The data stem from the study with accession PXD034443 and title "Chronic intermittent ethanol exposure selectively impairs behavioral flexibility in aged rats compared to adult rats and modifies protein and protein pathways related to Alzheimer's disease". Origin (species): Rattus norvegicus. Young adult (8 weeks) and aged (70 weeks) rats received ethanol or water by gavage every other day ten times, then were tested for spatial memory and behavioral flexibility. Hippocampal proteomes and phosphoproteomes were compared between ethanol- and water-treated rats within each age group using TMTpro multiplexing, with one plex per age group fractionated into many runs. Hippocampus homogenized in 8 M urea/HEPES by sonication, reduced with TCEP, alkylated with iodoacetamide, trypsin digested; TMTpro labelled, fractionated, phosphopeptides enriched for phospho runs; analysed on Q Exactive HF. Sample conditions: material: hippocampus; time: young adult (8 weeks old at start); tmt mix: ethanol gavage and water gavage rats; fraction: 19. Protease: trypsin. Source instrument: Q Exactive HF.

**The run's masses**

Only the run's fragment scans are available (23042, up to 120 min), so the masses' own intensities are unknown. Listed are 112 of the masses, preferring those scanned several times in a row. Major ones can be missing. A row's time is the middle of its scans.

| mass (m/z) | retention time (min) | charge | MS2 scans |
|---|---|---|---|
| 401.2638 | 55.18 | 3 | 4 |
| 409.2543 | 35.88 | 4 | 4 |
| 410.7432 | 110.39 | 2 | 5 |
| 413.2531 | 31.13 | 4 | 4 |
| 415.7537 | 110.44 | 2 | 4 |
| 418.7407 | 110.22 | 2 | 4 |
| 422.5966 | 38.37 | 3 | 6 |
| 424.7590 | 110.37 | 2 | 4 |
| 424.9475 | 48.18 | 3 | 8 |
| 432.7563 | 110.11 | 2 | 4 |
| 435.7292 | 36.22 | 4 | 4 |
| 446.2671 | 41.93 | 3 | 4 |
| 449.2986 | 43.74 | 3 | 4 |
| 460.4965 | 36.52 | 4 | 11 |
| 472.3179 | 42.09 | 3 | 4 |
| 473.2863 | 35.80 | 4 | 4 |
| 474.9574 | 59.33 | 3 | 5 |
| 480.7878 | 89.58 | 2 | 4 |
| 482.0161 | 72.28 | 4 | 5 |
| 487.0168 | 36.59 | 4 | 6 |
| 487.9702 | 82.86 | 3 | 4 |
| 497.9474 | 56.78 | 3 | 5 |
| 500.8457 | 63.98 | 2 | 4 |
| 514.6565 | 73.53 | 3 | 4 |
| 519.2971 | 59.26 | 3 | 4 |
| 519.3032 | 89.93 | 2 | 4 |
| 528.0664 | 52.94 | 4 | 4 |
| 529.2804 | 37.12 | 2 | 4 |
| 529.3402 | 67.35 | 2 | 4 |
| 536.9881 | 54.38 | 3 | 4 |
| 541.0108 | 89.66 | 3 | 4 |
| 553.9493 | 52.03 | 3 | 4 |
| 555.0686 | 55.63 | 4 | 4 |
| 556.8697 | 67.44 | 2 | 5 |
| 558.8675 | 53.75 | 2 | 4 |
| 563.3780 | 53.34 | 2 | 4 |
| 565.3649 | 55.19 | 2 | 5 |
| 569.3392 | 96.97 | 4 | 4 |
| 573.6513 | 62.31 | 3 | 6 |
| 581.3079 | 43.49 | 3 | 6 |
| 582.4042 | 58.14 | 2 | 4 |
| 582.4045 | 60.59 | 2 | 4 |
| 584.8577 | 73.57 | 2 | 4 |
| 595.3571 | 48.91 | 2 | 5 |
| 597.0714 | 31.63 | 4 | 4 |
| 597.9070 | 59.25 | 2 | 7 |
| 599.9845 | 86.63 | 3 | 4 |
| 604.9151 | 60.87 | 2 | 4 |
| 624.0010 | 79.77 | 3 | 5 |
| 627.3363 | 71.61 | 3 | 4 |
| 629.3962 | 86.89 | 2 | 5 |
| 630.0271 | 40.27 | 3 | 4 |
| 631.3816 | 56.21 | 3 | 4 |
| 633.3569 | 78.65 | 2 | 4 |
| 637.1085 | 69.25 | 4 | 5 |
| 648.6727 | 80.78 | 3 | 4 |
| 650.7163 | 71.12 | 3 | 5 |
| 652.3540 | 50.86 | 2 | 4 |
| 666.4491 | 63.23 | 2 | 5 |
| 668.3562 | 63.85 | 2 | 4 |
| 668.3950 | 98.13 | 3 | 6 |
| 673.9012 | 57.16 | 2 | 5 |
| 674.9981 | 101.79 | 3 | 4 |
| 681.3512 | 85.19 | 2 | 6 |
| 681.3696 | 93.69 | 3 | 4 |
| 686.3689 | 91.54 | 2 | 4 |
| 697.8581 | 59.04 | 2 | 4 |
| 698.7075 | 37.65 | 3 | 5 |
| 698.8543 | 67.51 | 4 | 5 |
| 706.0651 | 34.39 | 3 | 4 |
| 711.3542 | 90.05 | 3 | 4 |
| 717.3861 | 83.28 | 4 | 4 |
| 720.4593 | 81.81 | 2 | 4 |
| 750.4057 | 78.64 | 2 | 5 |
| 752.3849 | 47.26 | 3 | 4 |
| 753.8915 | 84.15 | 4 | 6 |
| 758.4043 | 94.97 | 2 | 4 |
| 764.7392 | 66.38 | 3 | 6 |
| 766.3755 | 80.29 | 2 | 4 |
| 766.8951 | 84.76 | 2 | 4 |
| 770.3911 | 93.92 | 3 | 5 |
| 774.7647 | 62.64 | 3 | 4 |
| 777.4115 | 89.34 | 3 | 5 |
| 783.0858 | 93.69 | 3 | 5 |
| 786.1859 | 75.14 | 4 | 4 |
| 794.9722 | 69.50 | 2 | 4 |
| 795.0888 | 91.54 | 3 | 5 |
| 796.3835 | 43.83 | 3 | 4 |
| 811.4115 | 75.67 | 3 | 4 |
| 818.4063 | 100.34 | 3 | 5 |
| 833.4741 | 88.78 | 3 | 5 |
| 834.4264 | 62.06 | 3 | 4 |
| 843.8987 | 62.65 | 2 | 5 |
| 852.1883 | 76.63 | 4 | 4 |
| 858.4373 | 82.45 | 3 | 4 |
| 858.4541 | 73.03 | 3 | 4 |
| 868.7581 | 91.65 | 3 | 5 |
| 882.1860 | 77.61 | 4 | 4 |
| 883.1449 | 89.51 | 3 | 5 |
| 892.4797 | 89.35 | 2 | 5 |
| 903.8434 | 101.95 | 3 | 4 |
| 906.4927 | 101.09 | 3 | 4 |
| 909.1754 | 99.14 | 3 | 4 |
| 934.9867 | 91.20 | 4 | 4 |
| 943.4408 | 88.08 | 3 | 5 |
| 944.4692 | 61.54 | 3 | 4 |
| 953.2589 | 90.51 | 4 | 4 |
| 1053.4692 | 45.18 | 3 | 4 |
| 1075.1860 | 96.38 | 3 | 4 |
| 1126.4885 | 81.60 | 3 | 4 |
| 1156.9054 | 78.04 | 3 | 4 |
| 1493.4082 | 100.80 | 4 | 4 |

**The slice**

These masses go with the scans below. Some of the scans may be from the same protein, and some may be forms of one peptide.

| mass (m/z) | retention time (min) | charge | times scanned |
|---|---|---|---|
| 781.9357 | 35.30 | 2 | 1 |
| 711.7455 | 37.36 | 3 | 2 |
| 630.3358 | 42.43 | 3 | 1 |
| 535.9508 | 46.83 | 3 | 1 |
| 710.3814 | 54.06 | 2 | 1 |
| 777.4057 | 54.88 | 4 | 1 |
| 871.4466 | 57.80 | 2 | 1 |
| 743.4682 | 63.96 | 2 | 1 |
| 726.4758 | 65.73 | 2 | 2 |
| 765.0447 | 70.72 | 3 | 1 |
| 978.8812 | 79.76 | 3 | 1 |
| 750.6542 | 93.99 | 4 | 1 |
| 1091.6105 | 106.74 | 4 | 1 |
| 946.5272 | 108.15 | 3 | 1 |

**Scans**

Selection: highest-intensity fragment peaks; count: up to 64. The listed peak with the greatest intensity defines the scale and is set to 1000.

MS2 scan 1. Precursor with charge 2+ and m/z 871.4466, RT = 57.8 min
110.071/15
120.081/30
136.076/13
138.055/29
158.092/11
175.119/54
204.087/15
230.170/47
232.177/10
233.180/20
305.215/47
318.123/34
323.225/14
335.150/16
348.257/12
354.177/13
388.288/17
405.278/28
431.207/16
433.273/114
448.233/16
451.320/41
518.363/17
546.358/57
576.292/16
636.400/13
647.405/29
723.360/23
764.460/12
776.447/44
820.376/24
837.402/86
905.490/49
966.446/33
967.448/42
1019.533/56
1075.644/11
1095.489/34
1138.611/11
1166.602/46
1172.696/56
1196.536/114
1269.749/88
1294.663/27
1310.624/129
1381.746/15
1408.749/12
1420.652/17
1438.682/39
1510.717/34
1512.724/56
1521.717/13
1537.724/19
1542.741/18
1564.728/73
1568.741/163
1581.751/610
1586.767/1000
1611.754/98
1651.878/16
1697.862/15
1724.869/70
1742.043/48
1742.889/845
Fragment assignments:
175.12  y1 +R
335.15  y2 +C(cam)
448.23  y3 +L
576.29  y4 +Q
723.36  y5 +F
837.40  y6 +N
966.45  y7 +E
1095.49  y8 +E
1196.54  y9 +T
433.27  b1 +(tmtpro)-Q
546.36  b2 +I
647.41  b3 +T
776.45  b4 +E
905.49  b5 +E
1019.53  b6 +N
1166.60  b7 +F
1294.66  b8 +Q
158.09  y1-NH3
318.12  y2-NH3
431.21  y3-NH3
820.38  y6-NH3
405.28  a1
518.36  a2
1138.61  a7
120.08  Imm-F
305.22  whole tag
Peptide call: (tmtpro)-QITEENFQLC(cam)R (very strong)

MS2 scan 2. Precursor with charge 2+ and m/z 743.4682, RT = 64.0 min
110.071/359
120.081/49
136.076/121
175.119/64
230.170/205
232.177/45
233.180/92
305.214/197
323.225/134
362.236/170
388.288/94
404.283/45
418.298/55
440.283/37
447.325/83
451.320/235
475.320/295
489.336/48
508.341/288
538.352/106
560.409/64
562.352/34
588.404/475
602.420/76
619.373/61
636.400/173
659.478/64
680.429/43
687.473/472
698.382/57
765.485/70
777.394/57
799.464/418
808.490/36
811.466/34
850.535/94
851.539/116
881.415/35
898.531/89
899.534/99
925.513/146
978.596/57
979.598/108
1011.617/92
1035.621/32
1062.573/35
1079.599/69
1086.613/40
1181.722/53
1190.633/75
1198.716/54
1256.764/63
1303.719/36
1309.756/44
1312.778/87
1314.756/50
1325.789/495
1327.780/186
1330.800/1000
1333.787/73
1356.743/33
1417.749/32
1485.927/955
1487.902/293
Fragment assignments:
451.32  y1 +K(tmtpro)
508.34  y2 +G
636.40  y3 +Q
799.46  y4 +Y
898.53  y5 +V
1011.62  y6 +L
362.24  b1 +(tmtpro)-G
475.32  b2 +L
588.40  b3 +L
687.47  b4 +V
850.54  b5 +Y
978.60  b6 +Q
1035.62  b7 +G
619.37  y3-NH3
447.33  a2
560.41  a3
659.48  a4
1485.93  precursor
136.08  Imm-Y
305.21  whole tag
899.53  y5 isotope
Peptide call: (tmtpro)-GLLVYQGK(tmtpro) (very strong)

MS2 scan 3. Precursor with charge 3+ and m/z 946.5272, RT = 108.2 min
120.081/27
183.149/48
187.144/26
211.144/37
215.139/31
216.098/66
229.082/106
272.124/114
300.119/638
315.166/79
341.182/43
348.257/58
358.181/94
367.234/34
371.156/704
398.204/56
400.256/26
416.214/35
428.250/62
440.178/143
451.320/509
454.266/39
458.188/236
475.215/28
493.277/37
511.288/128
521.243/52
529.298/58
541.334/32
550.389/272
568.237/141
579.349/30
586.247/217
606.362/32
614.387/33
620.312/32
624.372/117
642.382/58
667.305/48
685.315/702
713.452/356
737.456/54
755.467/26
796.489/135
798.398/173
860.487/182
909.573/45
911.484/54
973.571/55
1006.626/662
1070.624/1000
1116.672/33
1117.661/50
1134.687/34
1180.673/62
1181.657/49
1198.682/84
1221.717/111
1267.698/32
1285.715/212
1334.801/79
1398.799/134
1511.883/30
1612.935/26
Fragment assignments:
451.32  y1 +K(tmtpro)
550.39  y2 +V
713.45  y3 +Y
860.49  y4 +M(ox)
973.57  y5 +L
1070.62  y6 +P
1198.68  y7 +Q
1285.72  y8 +S
1398.80  y9 +L
1511.88  y10 +I
1612.94  y11 +T
229.08  b2 +(ac)-AD
300.12  b3 +A
371.16  b4 +A
458.19  b5 +S
586.25  b6 +Q
685.32  b7 +V
798.40  b8 +L
911.48  b9 +L
796.49  y4-CH4SO
909.57  y5-CH4SO
1006.63  y6-CH4SO
1134.69  y7-CH4SO
1181.66  y7-NH3
1221.72  y8-CH4SO
1267.70  y8-H2O
1334.80  y9-CH4SO
1117.66  y18-H2O++
440.18  b5-H2O
568.24  b6-H2O
667.31  b7-H2O
272.12  a3
183.15  int(PL-CO)
187.14  int(LT-CO)
211.14  int(PL)
215.14  int(LT)
216.10  int(SQ)
315.17  int(SQV)
358.18  int(PLM(ox))
428.25  int(SQVL)
521.24  int(PLM(ox)Y)
620.31  int(PLM(ox)YV)
Peptide call: (ac)-ADAASQVLLGSGLTILSQPLM(ox)YVK(tmtpro) (very strong)

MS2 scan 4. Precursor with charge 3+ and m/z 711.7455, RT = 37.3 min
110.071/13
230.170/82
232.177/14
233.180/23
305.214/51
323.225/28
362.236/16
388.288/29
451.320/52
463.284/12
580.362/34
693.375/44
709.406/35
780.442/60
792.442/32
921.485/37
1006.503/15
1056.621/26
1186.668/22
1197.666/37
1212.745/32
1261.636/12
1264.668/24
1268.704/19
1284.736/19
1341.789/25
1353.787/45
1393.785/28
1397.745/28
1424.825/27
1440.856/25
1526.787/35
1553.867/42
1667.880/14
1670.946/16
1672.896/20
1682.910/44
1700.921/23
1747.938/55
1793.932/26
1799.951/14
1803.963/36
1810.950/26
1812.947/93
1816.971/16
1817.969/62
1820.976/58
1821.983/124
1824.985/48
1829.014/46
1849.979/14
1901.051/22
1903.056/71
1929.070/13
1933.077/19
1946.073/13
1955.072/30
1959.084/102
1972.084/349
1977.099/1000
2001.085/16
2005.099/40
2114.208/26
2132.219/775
Fragment assignments:
451.32  y1 +K(tmtpro)
580.36  y2 +E
709.41  y3 +E
780.44  y4 +A
1212.75  y5 +K(tmtpro)
1341.79  y6 +E
1440.86  y7 +V
1670.95  y9 +TE
362.24  b1 +(tmtpro)-G
463.28  b2 +T
693.38  b4 +TE
792.44  b5 +V
921.49  b6 +E
1353.79  b7 +K(tmtpro)
1424.83  b8 +A
1553.87  b9 +E
1682.91  b10 +E
305.21  whole tag
Peptide call: (tmtpro)-GTTEVEK(tmtpro)AEEK(tmtpro) (strong)

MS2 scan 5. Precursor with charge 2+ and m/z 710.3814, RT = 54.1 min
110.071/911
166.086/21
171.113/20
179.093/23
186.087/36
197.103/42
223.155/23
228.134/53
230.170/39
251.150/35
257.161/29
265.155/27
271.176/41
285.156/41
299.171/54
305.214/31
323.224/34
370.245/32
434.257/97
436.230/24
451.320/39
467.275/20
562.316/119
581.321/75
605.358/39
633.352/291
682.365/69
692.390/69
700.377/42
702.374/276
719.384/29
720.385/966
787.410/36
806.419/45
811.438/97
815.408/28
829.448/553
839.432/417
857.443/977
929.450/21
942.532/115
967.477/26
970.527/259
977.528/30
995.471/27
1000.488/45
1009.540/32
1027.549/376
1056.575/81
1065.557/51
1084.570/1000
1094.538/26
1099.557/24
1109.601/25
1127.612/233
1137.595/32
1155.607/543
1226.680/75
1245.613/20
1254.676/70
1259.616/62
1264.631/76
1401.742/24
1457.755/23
Fragment assignments:
166.09  y1 +F
265.16  y2 +V
700.38  y7
787.41  y8 +S
434.26  b1 +(tmtpro)-E
562.32  b2 +Q
633.35  b3 +A
720.39  b4 +S
857.44  b5 +H
970.53  b6 +L
1027.55  b7 +G
1084.57  b8 +G
1155.61  b9 +A
1254.68  b10 +V
702.37  b4-H2O
839.43  b5-H2O
1009.54  b7-H2O
1137.60  b9-H2O
605.36  a3
692.39  a4
829.45  a5
942.53  a6
1056.58  a8
1127.61  a9
1226.68  a10
171.11  int(LG)
186.09  int(GGA)
223.16  int(HL-CO)
228.13  int(LGG)
251.15  int(HL)
285.16  int(GGAV)
299.17  int(LGGA)
110.07  Imm-H
305.21  whole tag
Peptide call: (tmtpro)-EQASHLGGAVF (very strong)

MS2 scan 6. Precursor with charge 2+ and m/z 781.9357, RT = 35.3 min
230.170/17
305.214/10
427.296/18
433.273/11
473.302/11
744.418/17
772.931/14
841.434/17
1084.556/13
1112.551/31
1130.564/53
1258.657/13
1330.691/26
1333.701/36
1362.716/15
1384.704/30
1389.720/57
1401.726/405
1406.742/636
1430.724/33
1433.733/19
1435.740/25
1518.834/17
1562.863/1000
Fragment assignments:
744.42  y4
433.27  b1 +(tmtpro)-Q
1112.55  b8
1084.56  a8
772.93  precursor-H2O++
1562.86  precursor
305.21  whole tag
Peptide call: (tmtpro)-QGVTEAAEK(tmtpro) + a sodium ion in place of a proton (+21.982 Da) (site open) (weak)

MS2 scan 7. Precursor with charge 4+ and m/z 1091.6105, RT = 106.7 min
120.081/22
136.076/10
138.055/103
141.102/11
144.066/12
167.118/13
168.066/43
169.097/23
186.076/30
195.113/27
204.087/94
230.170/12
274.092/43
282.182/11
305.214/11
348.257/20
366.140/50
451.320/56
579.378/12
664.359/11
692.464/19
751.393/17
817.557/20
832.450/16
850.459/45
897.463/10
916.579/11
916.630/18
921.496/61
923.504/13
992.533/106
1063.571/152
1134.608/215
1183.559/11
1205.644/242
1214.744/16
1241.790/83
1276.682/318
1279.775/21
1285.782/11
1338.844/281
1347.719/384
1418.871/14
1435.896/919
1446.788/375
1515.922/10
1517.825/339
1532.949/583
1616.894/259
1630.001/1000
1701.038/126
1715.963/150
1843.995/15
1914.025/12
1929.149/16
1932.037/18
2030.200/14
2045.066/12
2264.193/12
Fragment assignments:
451.32  y1 +K(tmtpro)
817.56  y4 +PIR
916.63  y5 +V
1241.79  y8 +PVE
1338.84  y9 +P
1435.90  y10 +P
1532.95  y11 +P
1630.00  y12 +P
1701.04  y13 +A
1929.15  y15 +EV
2030.20  y16 +T
664.36  b5
751.39  b6 +S
850.46  b7 +V
921.50  b8 +A
992.53  b9 +A
1063.57  b10 +A
1134.61  b11 +A
1205.64  b12 +A
1276.68  b13 +A
1347.72  b14 +A
1446.79  b15 +V
1517.83  b16 +A
1616.89  b17 +V
1715.96  b18 +V
1932.04  b20 +ES
1418.87  y10-NH3
1515.92  y11-NH3
832.45  b7-H2O
1914.03  b20-H2O
2045.07  b21-H2O
141.10  int(AP-CO)
167.12  int(PP-CO)
169.10  int(AP)
195.11  int(PP)
305.21  whole tag
Peptide call: (tmtpro)-GSSGASVAAAAAAAVAVVESMVTATEVAPPPPPVEVPIRK(tmtpro) (very strong)

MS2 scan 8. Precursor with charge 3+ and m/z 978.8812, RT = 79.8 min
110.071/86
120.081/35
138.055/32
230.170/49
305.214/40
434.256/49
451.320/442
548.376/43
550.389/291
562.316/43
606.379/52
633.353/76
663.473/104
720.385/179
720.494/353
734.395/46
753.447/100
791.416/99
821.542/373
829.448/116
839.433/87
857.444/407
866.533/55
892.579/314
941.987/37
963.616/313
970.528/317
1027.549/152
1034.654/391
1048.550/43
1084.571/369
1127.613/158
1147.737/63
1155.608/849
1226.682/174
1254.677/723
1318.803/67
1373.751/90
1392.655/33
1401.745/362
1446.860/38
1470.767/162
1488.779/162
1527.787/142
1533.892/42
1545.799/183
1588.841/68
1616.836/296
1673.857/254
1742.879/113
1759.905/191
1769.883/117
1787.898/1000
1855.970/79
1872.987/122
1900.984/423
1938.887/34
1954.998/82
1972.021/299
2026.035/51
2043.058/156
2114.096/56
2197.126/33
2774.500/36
Compared with scan 5, this peptide measures about 1514.87 Da heavier. The peaks in common include that scan's b3, b4, b5, b6, b7, b8, b9 and b10.
Fragment assignments:
451.32  y1 +K(tmtpro)
550.39  y2 +V
663.47  y3 +L
720.49  y4 +G
821.54  y5 +T
892.58  y6 +A
963.62  y7 +A
1034.65  y8 +A
1147.74  y9 +I
1318.80  y11 +GN
1446.86  y13 +GA
1533.89  y14 +S
434.26  b1 +(tmtpro)-E
562.32  b2 +Q
633.35  b3 +A
720.39  b4 +S
857.44  b5 +H
970.53  b6 +L
1027.55  b7 +G
1084.57  b8 +G
1155.61  b9 +A
1254.68  b10 +V
1401.75  b11 +F
1488.78  b12 +S
1545.80  b13 +G
1616.84  b14 +A
1673.86  b15 +G
1787.90  b16 +N
1900.98  b17 +I
1972.02  b18 +A
2043.06  b19 +A
2114.10  b20 +A
839.43  b5-H2O
1470.77  b12-H2O
1527.79  b13-H2O
1769.88  b16-H2O
941.99  b17-H2O++
1955.00  b18-NH3
2026.04  b19-NH3
1048.55  b20-H2O++
2197.13  b21-H2O
829.45  a5
1127.61  a9
1226.68  a10
1373.75  a11
1588.84  a14
1759.91  a16
1872.99  a17
110.07  Imm-H
120.08  Imm-F
305.21  whole tag
Peptide call: (tmtpro)-EQASHLGGAVFSGAGNIAAATGLVK(tmtpro) (very strong)
Further peaks fit a co-eluting peptide: (tmtpro)-STLFLSTDAGDEDGGDSGLGPGGPPGPR (3+), giving b3 606.38, y8 734.40, b4 753.45, y9 791.42, b5 866.53, y16 1392.66

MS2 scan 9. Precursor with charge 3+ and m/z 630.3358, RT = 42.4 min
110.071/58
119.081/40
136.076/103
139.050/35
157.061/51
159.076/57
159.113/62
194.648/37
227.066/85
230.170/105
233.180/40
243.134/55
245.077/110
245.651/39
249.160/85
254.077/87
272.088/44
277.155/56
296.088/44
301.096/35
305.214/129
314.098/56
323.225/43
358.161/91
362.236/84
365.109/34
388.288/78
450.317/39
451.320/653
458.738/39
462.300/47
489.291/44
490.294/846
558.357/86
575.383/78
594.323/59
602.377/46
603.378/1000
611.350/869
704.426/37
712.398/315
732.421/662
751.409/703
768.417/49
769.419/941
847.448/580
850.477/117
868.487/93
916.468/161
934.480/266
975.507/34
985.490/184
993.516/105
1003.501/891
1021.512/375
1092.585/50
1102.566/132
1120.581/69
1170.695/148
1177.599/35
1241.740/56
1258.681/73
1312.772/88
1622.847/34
Fragment assignments:
451.32  y1 +K(tmtpro)
611.35  y2 +C(cam)
712.40  y3 +T
769.42  y4 +G
868.49  y5 +V
362.24  b1 +(tmtpro)-G
490.29  b2 +Q
603.38  b3 +L
732.42  b4 +E
847.45  b5 +D
934.48  b6 +S
1021.51  b7 +S
1120.58  b8 +V
1177.60  b9 +G
594.32  y2-NH3
751.41  y4-H2O
850.48  y5-H2O
916.47  b6-H2O
1003.50  b7-H2O
1102.57  b8-H2O
462.30  a2
575.38  a3
704.43  a4
993.52  a7
1092.59  a8
159.08  int(GT)
227.07  int(ED-H2O)
243.13  int(LE)
245.08  int(ED)
358.16  int(LED)
305.21  whole tag
Peptide call: (tmtpro)-GQLEDSSVGTC(cam)K(tmtpro) (very strong)

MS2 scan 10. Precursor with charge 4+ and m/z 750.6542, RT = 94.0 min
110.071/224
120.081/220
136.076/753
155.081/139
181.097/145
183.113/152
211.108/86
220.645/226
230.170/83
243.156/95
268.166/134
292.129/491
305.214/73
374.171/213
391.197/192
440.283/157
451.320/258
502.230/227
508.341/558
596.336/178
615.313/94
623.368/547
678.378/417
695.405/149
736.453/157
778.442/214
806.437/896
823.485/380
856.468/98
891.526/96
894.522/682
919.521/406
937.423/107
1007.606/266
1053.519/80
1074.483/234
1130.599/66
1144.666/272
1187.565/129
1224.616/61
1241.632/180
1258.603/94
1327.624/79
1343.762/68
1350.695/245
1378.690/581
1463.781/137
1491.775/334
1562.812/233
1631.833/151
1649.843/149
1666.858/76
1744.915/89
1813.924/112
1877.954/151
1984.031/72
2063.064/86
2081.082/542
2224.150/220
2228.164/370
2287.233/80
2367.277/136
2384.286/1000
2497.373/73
Fragment assignments:
451.32  y1 +K(tmtpro)
508.34  y2 +G
623.37  y3 +D
736.45  y4 +I
823.49  y5 +S
894.52  y6 +A
1007.61  y7 +I
1144.67  y8 +H
1343.76  y10 +AQ
1666.86  y12 +C(cam)Y
1813.92  y13 +F
1984.03  y15 +GL
2081.08  y16 +P
695.41  b3 +(tmtpro)-QVY
806.44  b4 +Q(-nh3)
919.52  b5 +L
1649.84  y12-NH3
2063.06  y16-H2O
678.38  b3-NH3
778.44  a4
891.53  a5
155.08  int(PG)
268.17  int(LPG)
374.17  int(VYQ(-nh3))
110.07  Imm-H
120.08  Imm-F
136.08  Imm-Y
305.21  whole tag
Peptide call: (tmtpro)-QVYQ(-nh3)LPGLFC(cam)YAQHIASIDGK(tmtpro) (weak); alternatively (tmtpro)-Q(-nh3)VYQLPGLFC(cam)YAQHIASIDGK(tmtpro) (very weak)
The site of the modification is ambiguous.

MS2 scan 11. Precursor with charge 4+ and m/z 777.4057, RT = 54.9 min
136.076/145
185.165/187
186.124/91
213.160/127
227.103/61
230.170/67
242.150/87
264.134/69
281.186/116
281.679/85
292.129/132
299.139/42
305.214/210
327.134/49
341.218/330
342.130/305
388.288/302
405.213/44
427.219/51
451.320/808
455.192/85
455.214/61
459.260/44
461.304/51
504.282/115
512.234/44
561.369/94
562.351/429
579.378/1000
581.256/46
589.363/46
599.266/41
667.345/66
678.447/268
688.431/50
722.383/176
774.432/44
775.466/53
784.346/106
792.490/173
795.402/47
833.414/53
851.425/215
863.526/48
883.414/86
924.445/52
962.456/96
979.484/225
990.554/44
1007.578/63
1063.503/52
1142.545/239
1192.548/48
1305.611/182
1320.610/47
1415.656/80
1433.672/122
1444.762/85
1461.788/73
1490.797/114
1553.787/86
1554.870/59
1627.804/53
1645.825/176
Fragment assignments:
451.32  y1 +K(tmtpro)
579.38  y2 +Q
678.45  y3 +V
792.49  y4 +N
863.53  y5 +A
1007.58  y7 +GS
1461.79  y11
213.16  b2 +VL
341.22  b3 +Q
504.28  b4 +Y
667.35  b5 +Y
795.40  b6 +Q
924.45  b7 +E
1645.83  b10 +C(cam)EK(tmtpro)
561.37  y2-H2O
562.35  y2-NH3
281.68  y2-NH3++
775.47  y4-NH3
990.55  y7-NH3
1444.76  y11-NH3
1627.80  b10-H2O
185.17  a2
227.10  int(PE)
242.15  int(LQ)
264.13  int(QY-CO)
292.13  int(QY)
299.14  int(YY-CO)
327.13  int(YY)
342.13  int(PED)
405.21  int(LQY)
455.19  int(QYY)
455.21  int(PEDL)
512.23  int(PEDLG)
599.27  int(PEDLGS)
722.38  int(C(cam)EK(tmtpro))
774.43  int(K(tmtpro)PED)
851.43  int(EC(cam)EK(tmtpro))
136.08  Imm-Y
305.21  whole tag
Peptide call: VLQYYQEC(cam)EK(tmtpro)PEDLGSANVQK(tmtpro) (very strong)

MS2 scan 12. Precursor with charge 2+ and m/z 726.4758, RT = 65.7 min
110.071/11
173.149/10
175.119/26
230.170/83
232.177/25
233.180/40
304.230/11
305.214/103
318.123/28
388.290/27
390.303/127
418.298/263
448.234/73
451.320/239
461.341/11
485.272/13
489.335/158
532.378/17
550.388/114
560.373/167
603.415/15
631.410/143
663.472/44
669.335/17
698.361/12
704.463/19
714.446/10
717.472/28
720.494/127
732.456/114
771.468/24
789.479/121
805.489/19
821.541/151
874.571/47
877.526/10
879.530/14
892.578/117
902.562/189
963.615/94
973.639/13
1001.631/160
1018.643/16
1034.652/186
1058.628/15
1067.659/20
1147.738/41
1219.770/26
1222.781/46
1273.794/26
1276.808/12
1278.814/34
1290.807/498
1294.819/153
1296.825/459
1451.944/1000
Relative to scan 8, this peptide measures about 1482.68 Da lighter. The peaks in common include that scan's y1, y2, y3, y4, y5, y6, y7 and y8. Shifted by that mass: that scan's b17 to 418.30 (b1 here), b18 to 489.34 (b2 here), b19 to 560.37 (b3 here), b20 to 631.41 (b4 here).
Fragment assignments:
451.32  y1 +K(tmtpro)
550.39  y2 +V
663.47  y3 +L
720.49  y4 +G
821.54  y5 +T
892.58  y6 +A
963.62  y7 +A
1034.65  y8 +A
418.30  b1 +(tmtpro)-I
489.34  b2 +A
560.37  b3 +A
631.41  b4 +A
732.46  b5 +T
789.48  b6 +G
902.56  b7 +L
1001.63  b8 +V
874.57  y6-H2O
714.45  b5-H2O
771.47  b6-H2O
390.30  a1
461.34  a2
532.38  a3
603.42  a4
704.46  a5
973.64  a8
717.47  precursor-H2O++
1451.94  precursor
305.21  whole tag
Peptide call: (tmtpro)-IAAATGLVK(tmtpro) (very strong)

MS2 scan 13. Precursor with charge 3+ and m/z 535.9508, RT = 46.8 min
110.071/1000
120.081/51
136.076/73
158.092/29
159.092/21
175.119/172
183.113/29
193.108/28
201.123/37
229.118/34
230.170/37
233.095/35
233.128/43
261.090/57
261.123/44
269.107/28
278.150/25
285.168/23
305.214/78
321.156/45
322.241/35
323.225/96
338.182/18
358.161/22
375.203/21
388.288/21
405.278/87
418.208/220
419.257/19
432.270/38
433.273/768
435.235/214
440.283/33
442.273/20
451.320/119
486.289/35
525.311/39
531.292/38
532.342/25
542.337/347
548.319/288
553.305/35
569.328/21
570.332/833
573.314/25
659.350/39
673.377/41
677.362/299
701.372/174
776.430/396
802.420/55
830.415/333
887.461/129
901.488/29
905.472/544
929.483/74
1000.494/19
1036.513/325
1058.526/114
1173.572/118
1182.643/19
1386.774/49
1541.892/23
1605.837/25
Fragment assignments:
175.12  y1 +R
338.18  y2 +Y
435.24  y3 +P
548.32  y4 +L
677.36  y5 +E
776.43  y6 +V
905.47  y7 +E
1036.51  y8 +M
1173.57  y9 +H
433.27  b1 +(tmtpro)-Q
570.33  b2 +H
701.37  b3 +M
830.42  b4 +E
929.48  b5 +V
1058.53  b6 +E
158.09  y1-NH3
321.16  y2-NH3
418.21  y3-NH3
531.29  y4-NH3
659.35  y5-H2O
887.46  y7-H2O
553.31  b2-NH3
405.28  a1
542.34  a2
673.38  a3
802.42  a4
901.49  a5
1605.84  precursor
201.12  int(EV-CO)
229.12  int(EV)
233.10  int(ME-CO)
233.13  int(PY-CO)
261.09  int(ME)
261.12  int(PY)
269.11  int(HM)
358.16  int(EVE)
110.07  Imm-H
136.08  Imm-Y
305.21  whole tag
Peptide call: (tmtpro)-QHMEVELPYR (very strong)

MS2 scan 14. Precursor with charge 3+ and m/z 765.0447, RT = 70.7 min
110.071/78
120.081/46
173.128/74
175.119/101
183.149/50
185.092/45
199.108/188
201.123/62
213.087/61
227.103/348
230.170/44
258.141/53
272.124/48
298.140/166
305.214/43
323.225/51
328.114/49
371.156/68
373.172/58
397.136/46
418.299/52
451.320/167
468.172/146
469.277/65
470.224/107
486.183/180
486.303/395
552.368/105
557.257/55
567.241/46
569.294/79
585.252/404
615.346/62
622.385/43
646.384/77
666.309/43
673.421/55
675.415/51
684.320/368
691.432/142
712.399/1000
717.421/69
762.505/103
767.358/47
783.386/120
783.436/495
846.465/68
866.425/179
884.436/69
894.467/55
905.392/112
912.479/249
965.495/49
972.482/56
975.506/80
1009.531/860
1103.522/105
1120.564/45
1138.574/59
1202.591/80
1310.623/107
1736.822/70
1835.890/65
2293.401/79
Fragment assignments:
175.12  y1 +R
486.30  y4 +PIT
615.35  y5 +E
712.40  y6 +P
783.44  y7 +A
912.48  y8 +E
1009.53  y9 +P
1138.57  y10 +E
1310.62  y12 +GD
213.09  b2 +DP
328.11  b3 +D
486.18  b5 +SA
585.25  b6 +V
684.32  b7 +V
783.39  b8 +V
884.44  b9 +T
469.28  y4-NH3
894.47  y8-H2O
1120.56  y10-H2O
397.14  b4-H2O
468.17  b5-H2O
567.24  b6-H2O
666.31  b7-H2O
866.43  b9-H2O
965.50  b10-H2O
185.09  a2
557.26  a6
173.13  int(VT-CO)
199.11  int(EP-CO)
201.12  int(VT)
227.10  int(EP)
272.12  int(VGD)
298.14  int(PEA)
371.16  int(PDSA)
373.17  int(DSAV)
470.22  int(PDSAV)
569.29  int(PDSAVV)
Peptide call: DPDSAVVVTVGDEPEAPEPITR (very strong)

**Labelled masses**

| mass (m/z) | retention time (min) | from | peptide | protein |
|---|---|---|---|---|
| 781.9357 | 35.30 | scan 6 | (tmtpro)-QGVTEAAEK(tmtpro) + a sodium ion in place of a proton (+21.982 Da) (site open) (only a guess) | Sncb (or a close relative), if the peptide is right |
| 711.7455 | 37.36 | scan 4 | (tmtpro)-GTTEVEK(tmtpro)AEEK(tmtpro) | Chd4 |
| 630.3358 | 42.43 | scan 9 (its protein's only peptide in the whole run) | (tmtpro)-GQLEDSSVGTC(cam)K(tmtpro) | Snx16 (rests on one peptide) |
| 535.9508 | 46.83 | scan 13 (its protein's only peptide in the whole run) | (tmtpro)-QHMEVELPYR | Sgpp1 (rests on one peptide) |
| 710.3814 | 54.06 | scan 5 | (tmtpro)-EQASHLGGAVF | Sncb |
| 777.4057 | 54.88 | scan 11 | VLQYYQEC(cam)EK(tmtpro)PEDLGSANVQK(tmtpro) | Mtch2 |
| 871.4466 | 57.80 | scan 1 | (tmtpro)-QITEENFQLC(cam)R | Sacs |
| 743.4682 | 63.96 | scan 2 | (tmtpro)-GLLVYQGK(tmtpro) | Cyb5r3 |
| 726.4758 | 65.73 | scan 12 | (tmtpro)-IAAATGLVK(tmtpro) | Sncb |
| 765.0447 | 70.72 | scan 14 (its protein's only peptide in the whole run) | DPDSAVVVTVGDEPEAPEPITR | Snph (rests on one peptide) |
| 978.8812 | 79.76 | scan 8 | (tmtpro)-EQASHLGGAVFSGAGNIAAATGLVK(tmtpro) | Sncb |
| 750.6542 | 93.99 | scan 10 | (tmtpro)-QVYQ(-nh3)LPGLFC(cam)YAQHIASIDGK(tmtpro) (only a guess) | Mtch2, if the peptide is right |
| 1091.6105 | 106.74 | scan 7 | (tmtpro)-GSSGASVAAAAAAAVAVVESMVTATEVAPPPPPVEVPIRK(tmtpro) | Chd4 |
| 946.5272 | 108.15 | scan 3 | (ac)-ADAASQVLLGSGLTILSQPLM(ox)YVK(tmtpro) | Mtch2 |

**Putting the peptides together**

- Scans 3 and 11: 2 peptides of Mitochondrial carrier 2 (Mtch2, A0A0G2K459). These scans cover residues 2-25 and 91-111 of its 235 residues. Scan 10 may belong here too.
- Scans 4 and 7: 2 peptides of Chromodomain-helicase-DNA-binding protein 4 (Chd4, E9PU01). These scans cover residues 220-259 and 1653-1663 of its 1928 residues.
- Scans 5, 8 and 12: 3 peptides of Beta-synuclein (Sncb, Q63754). These scans cover residues 61-85 of its 137 residues. Scan 6 may belong here too.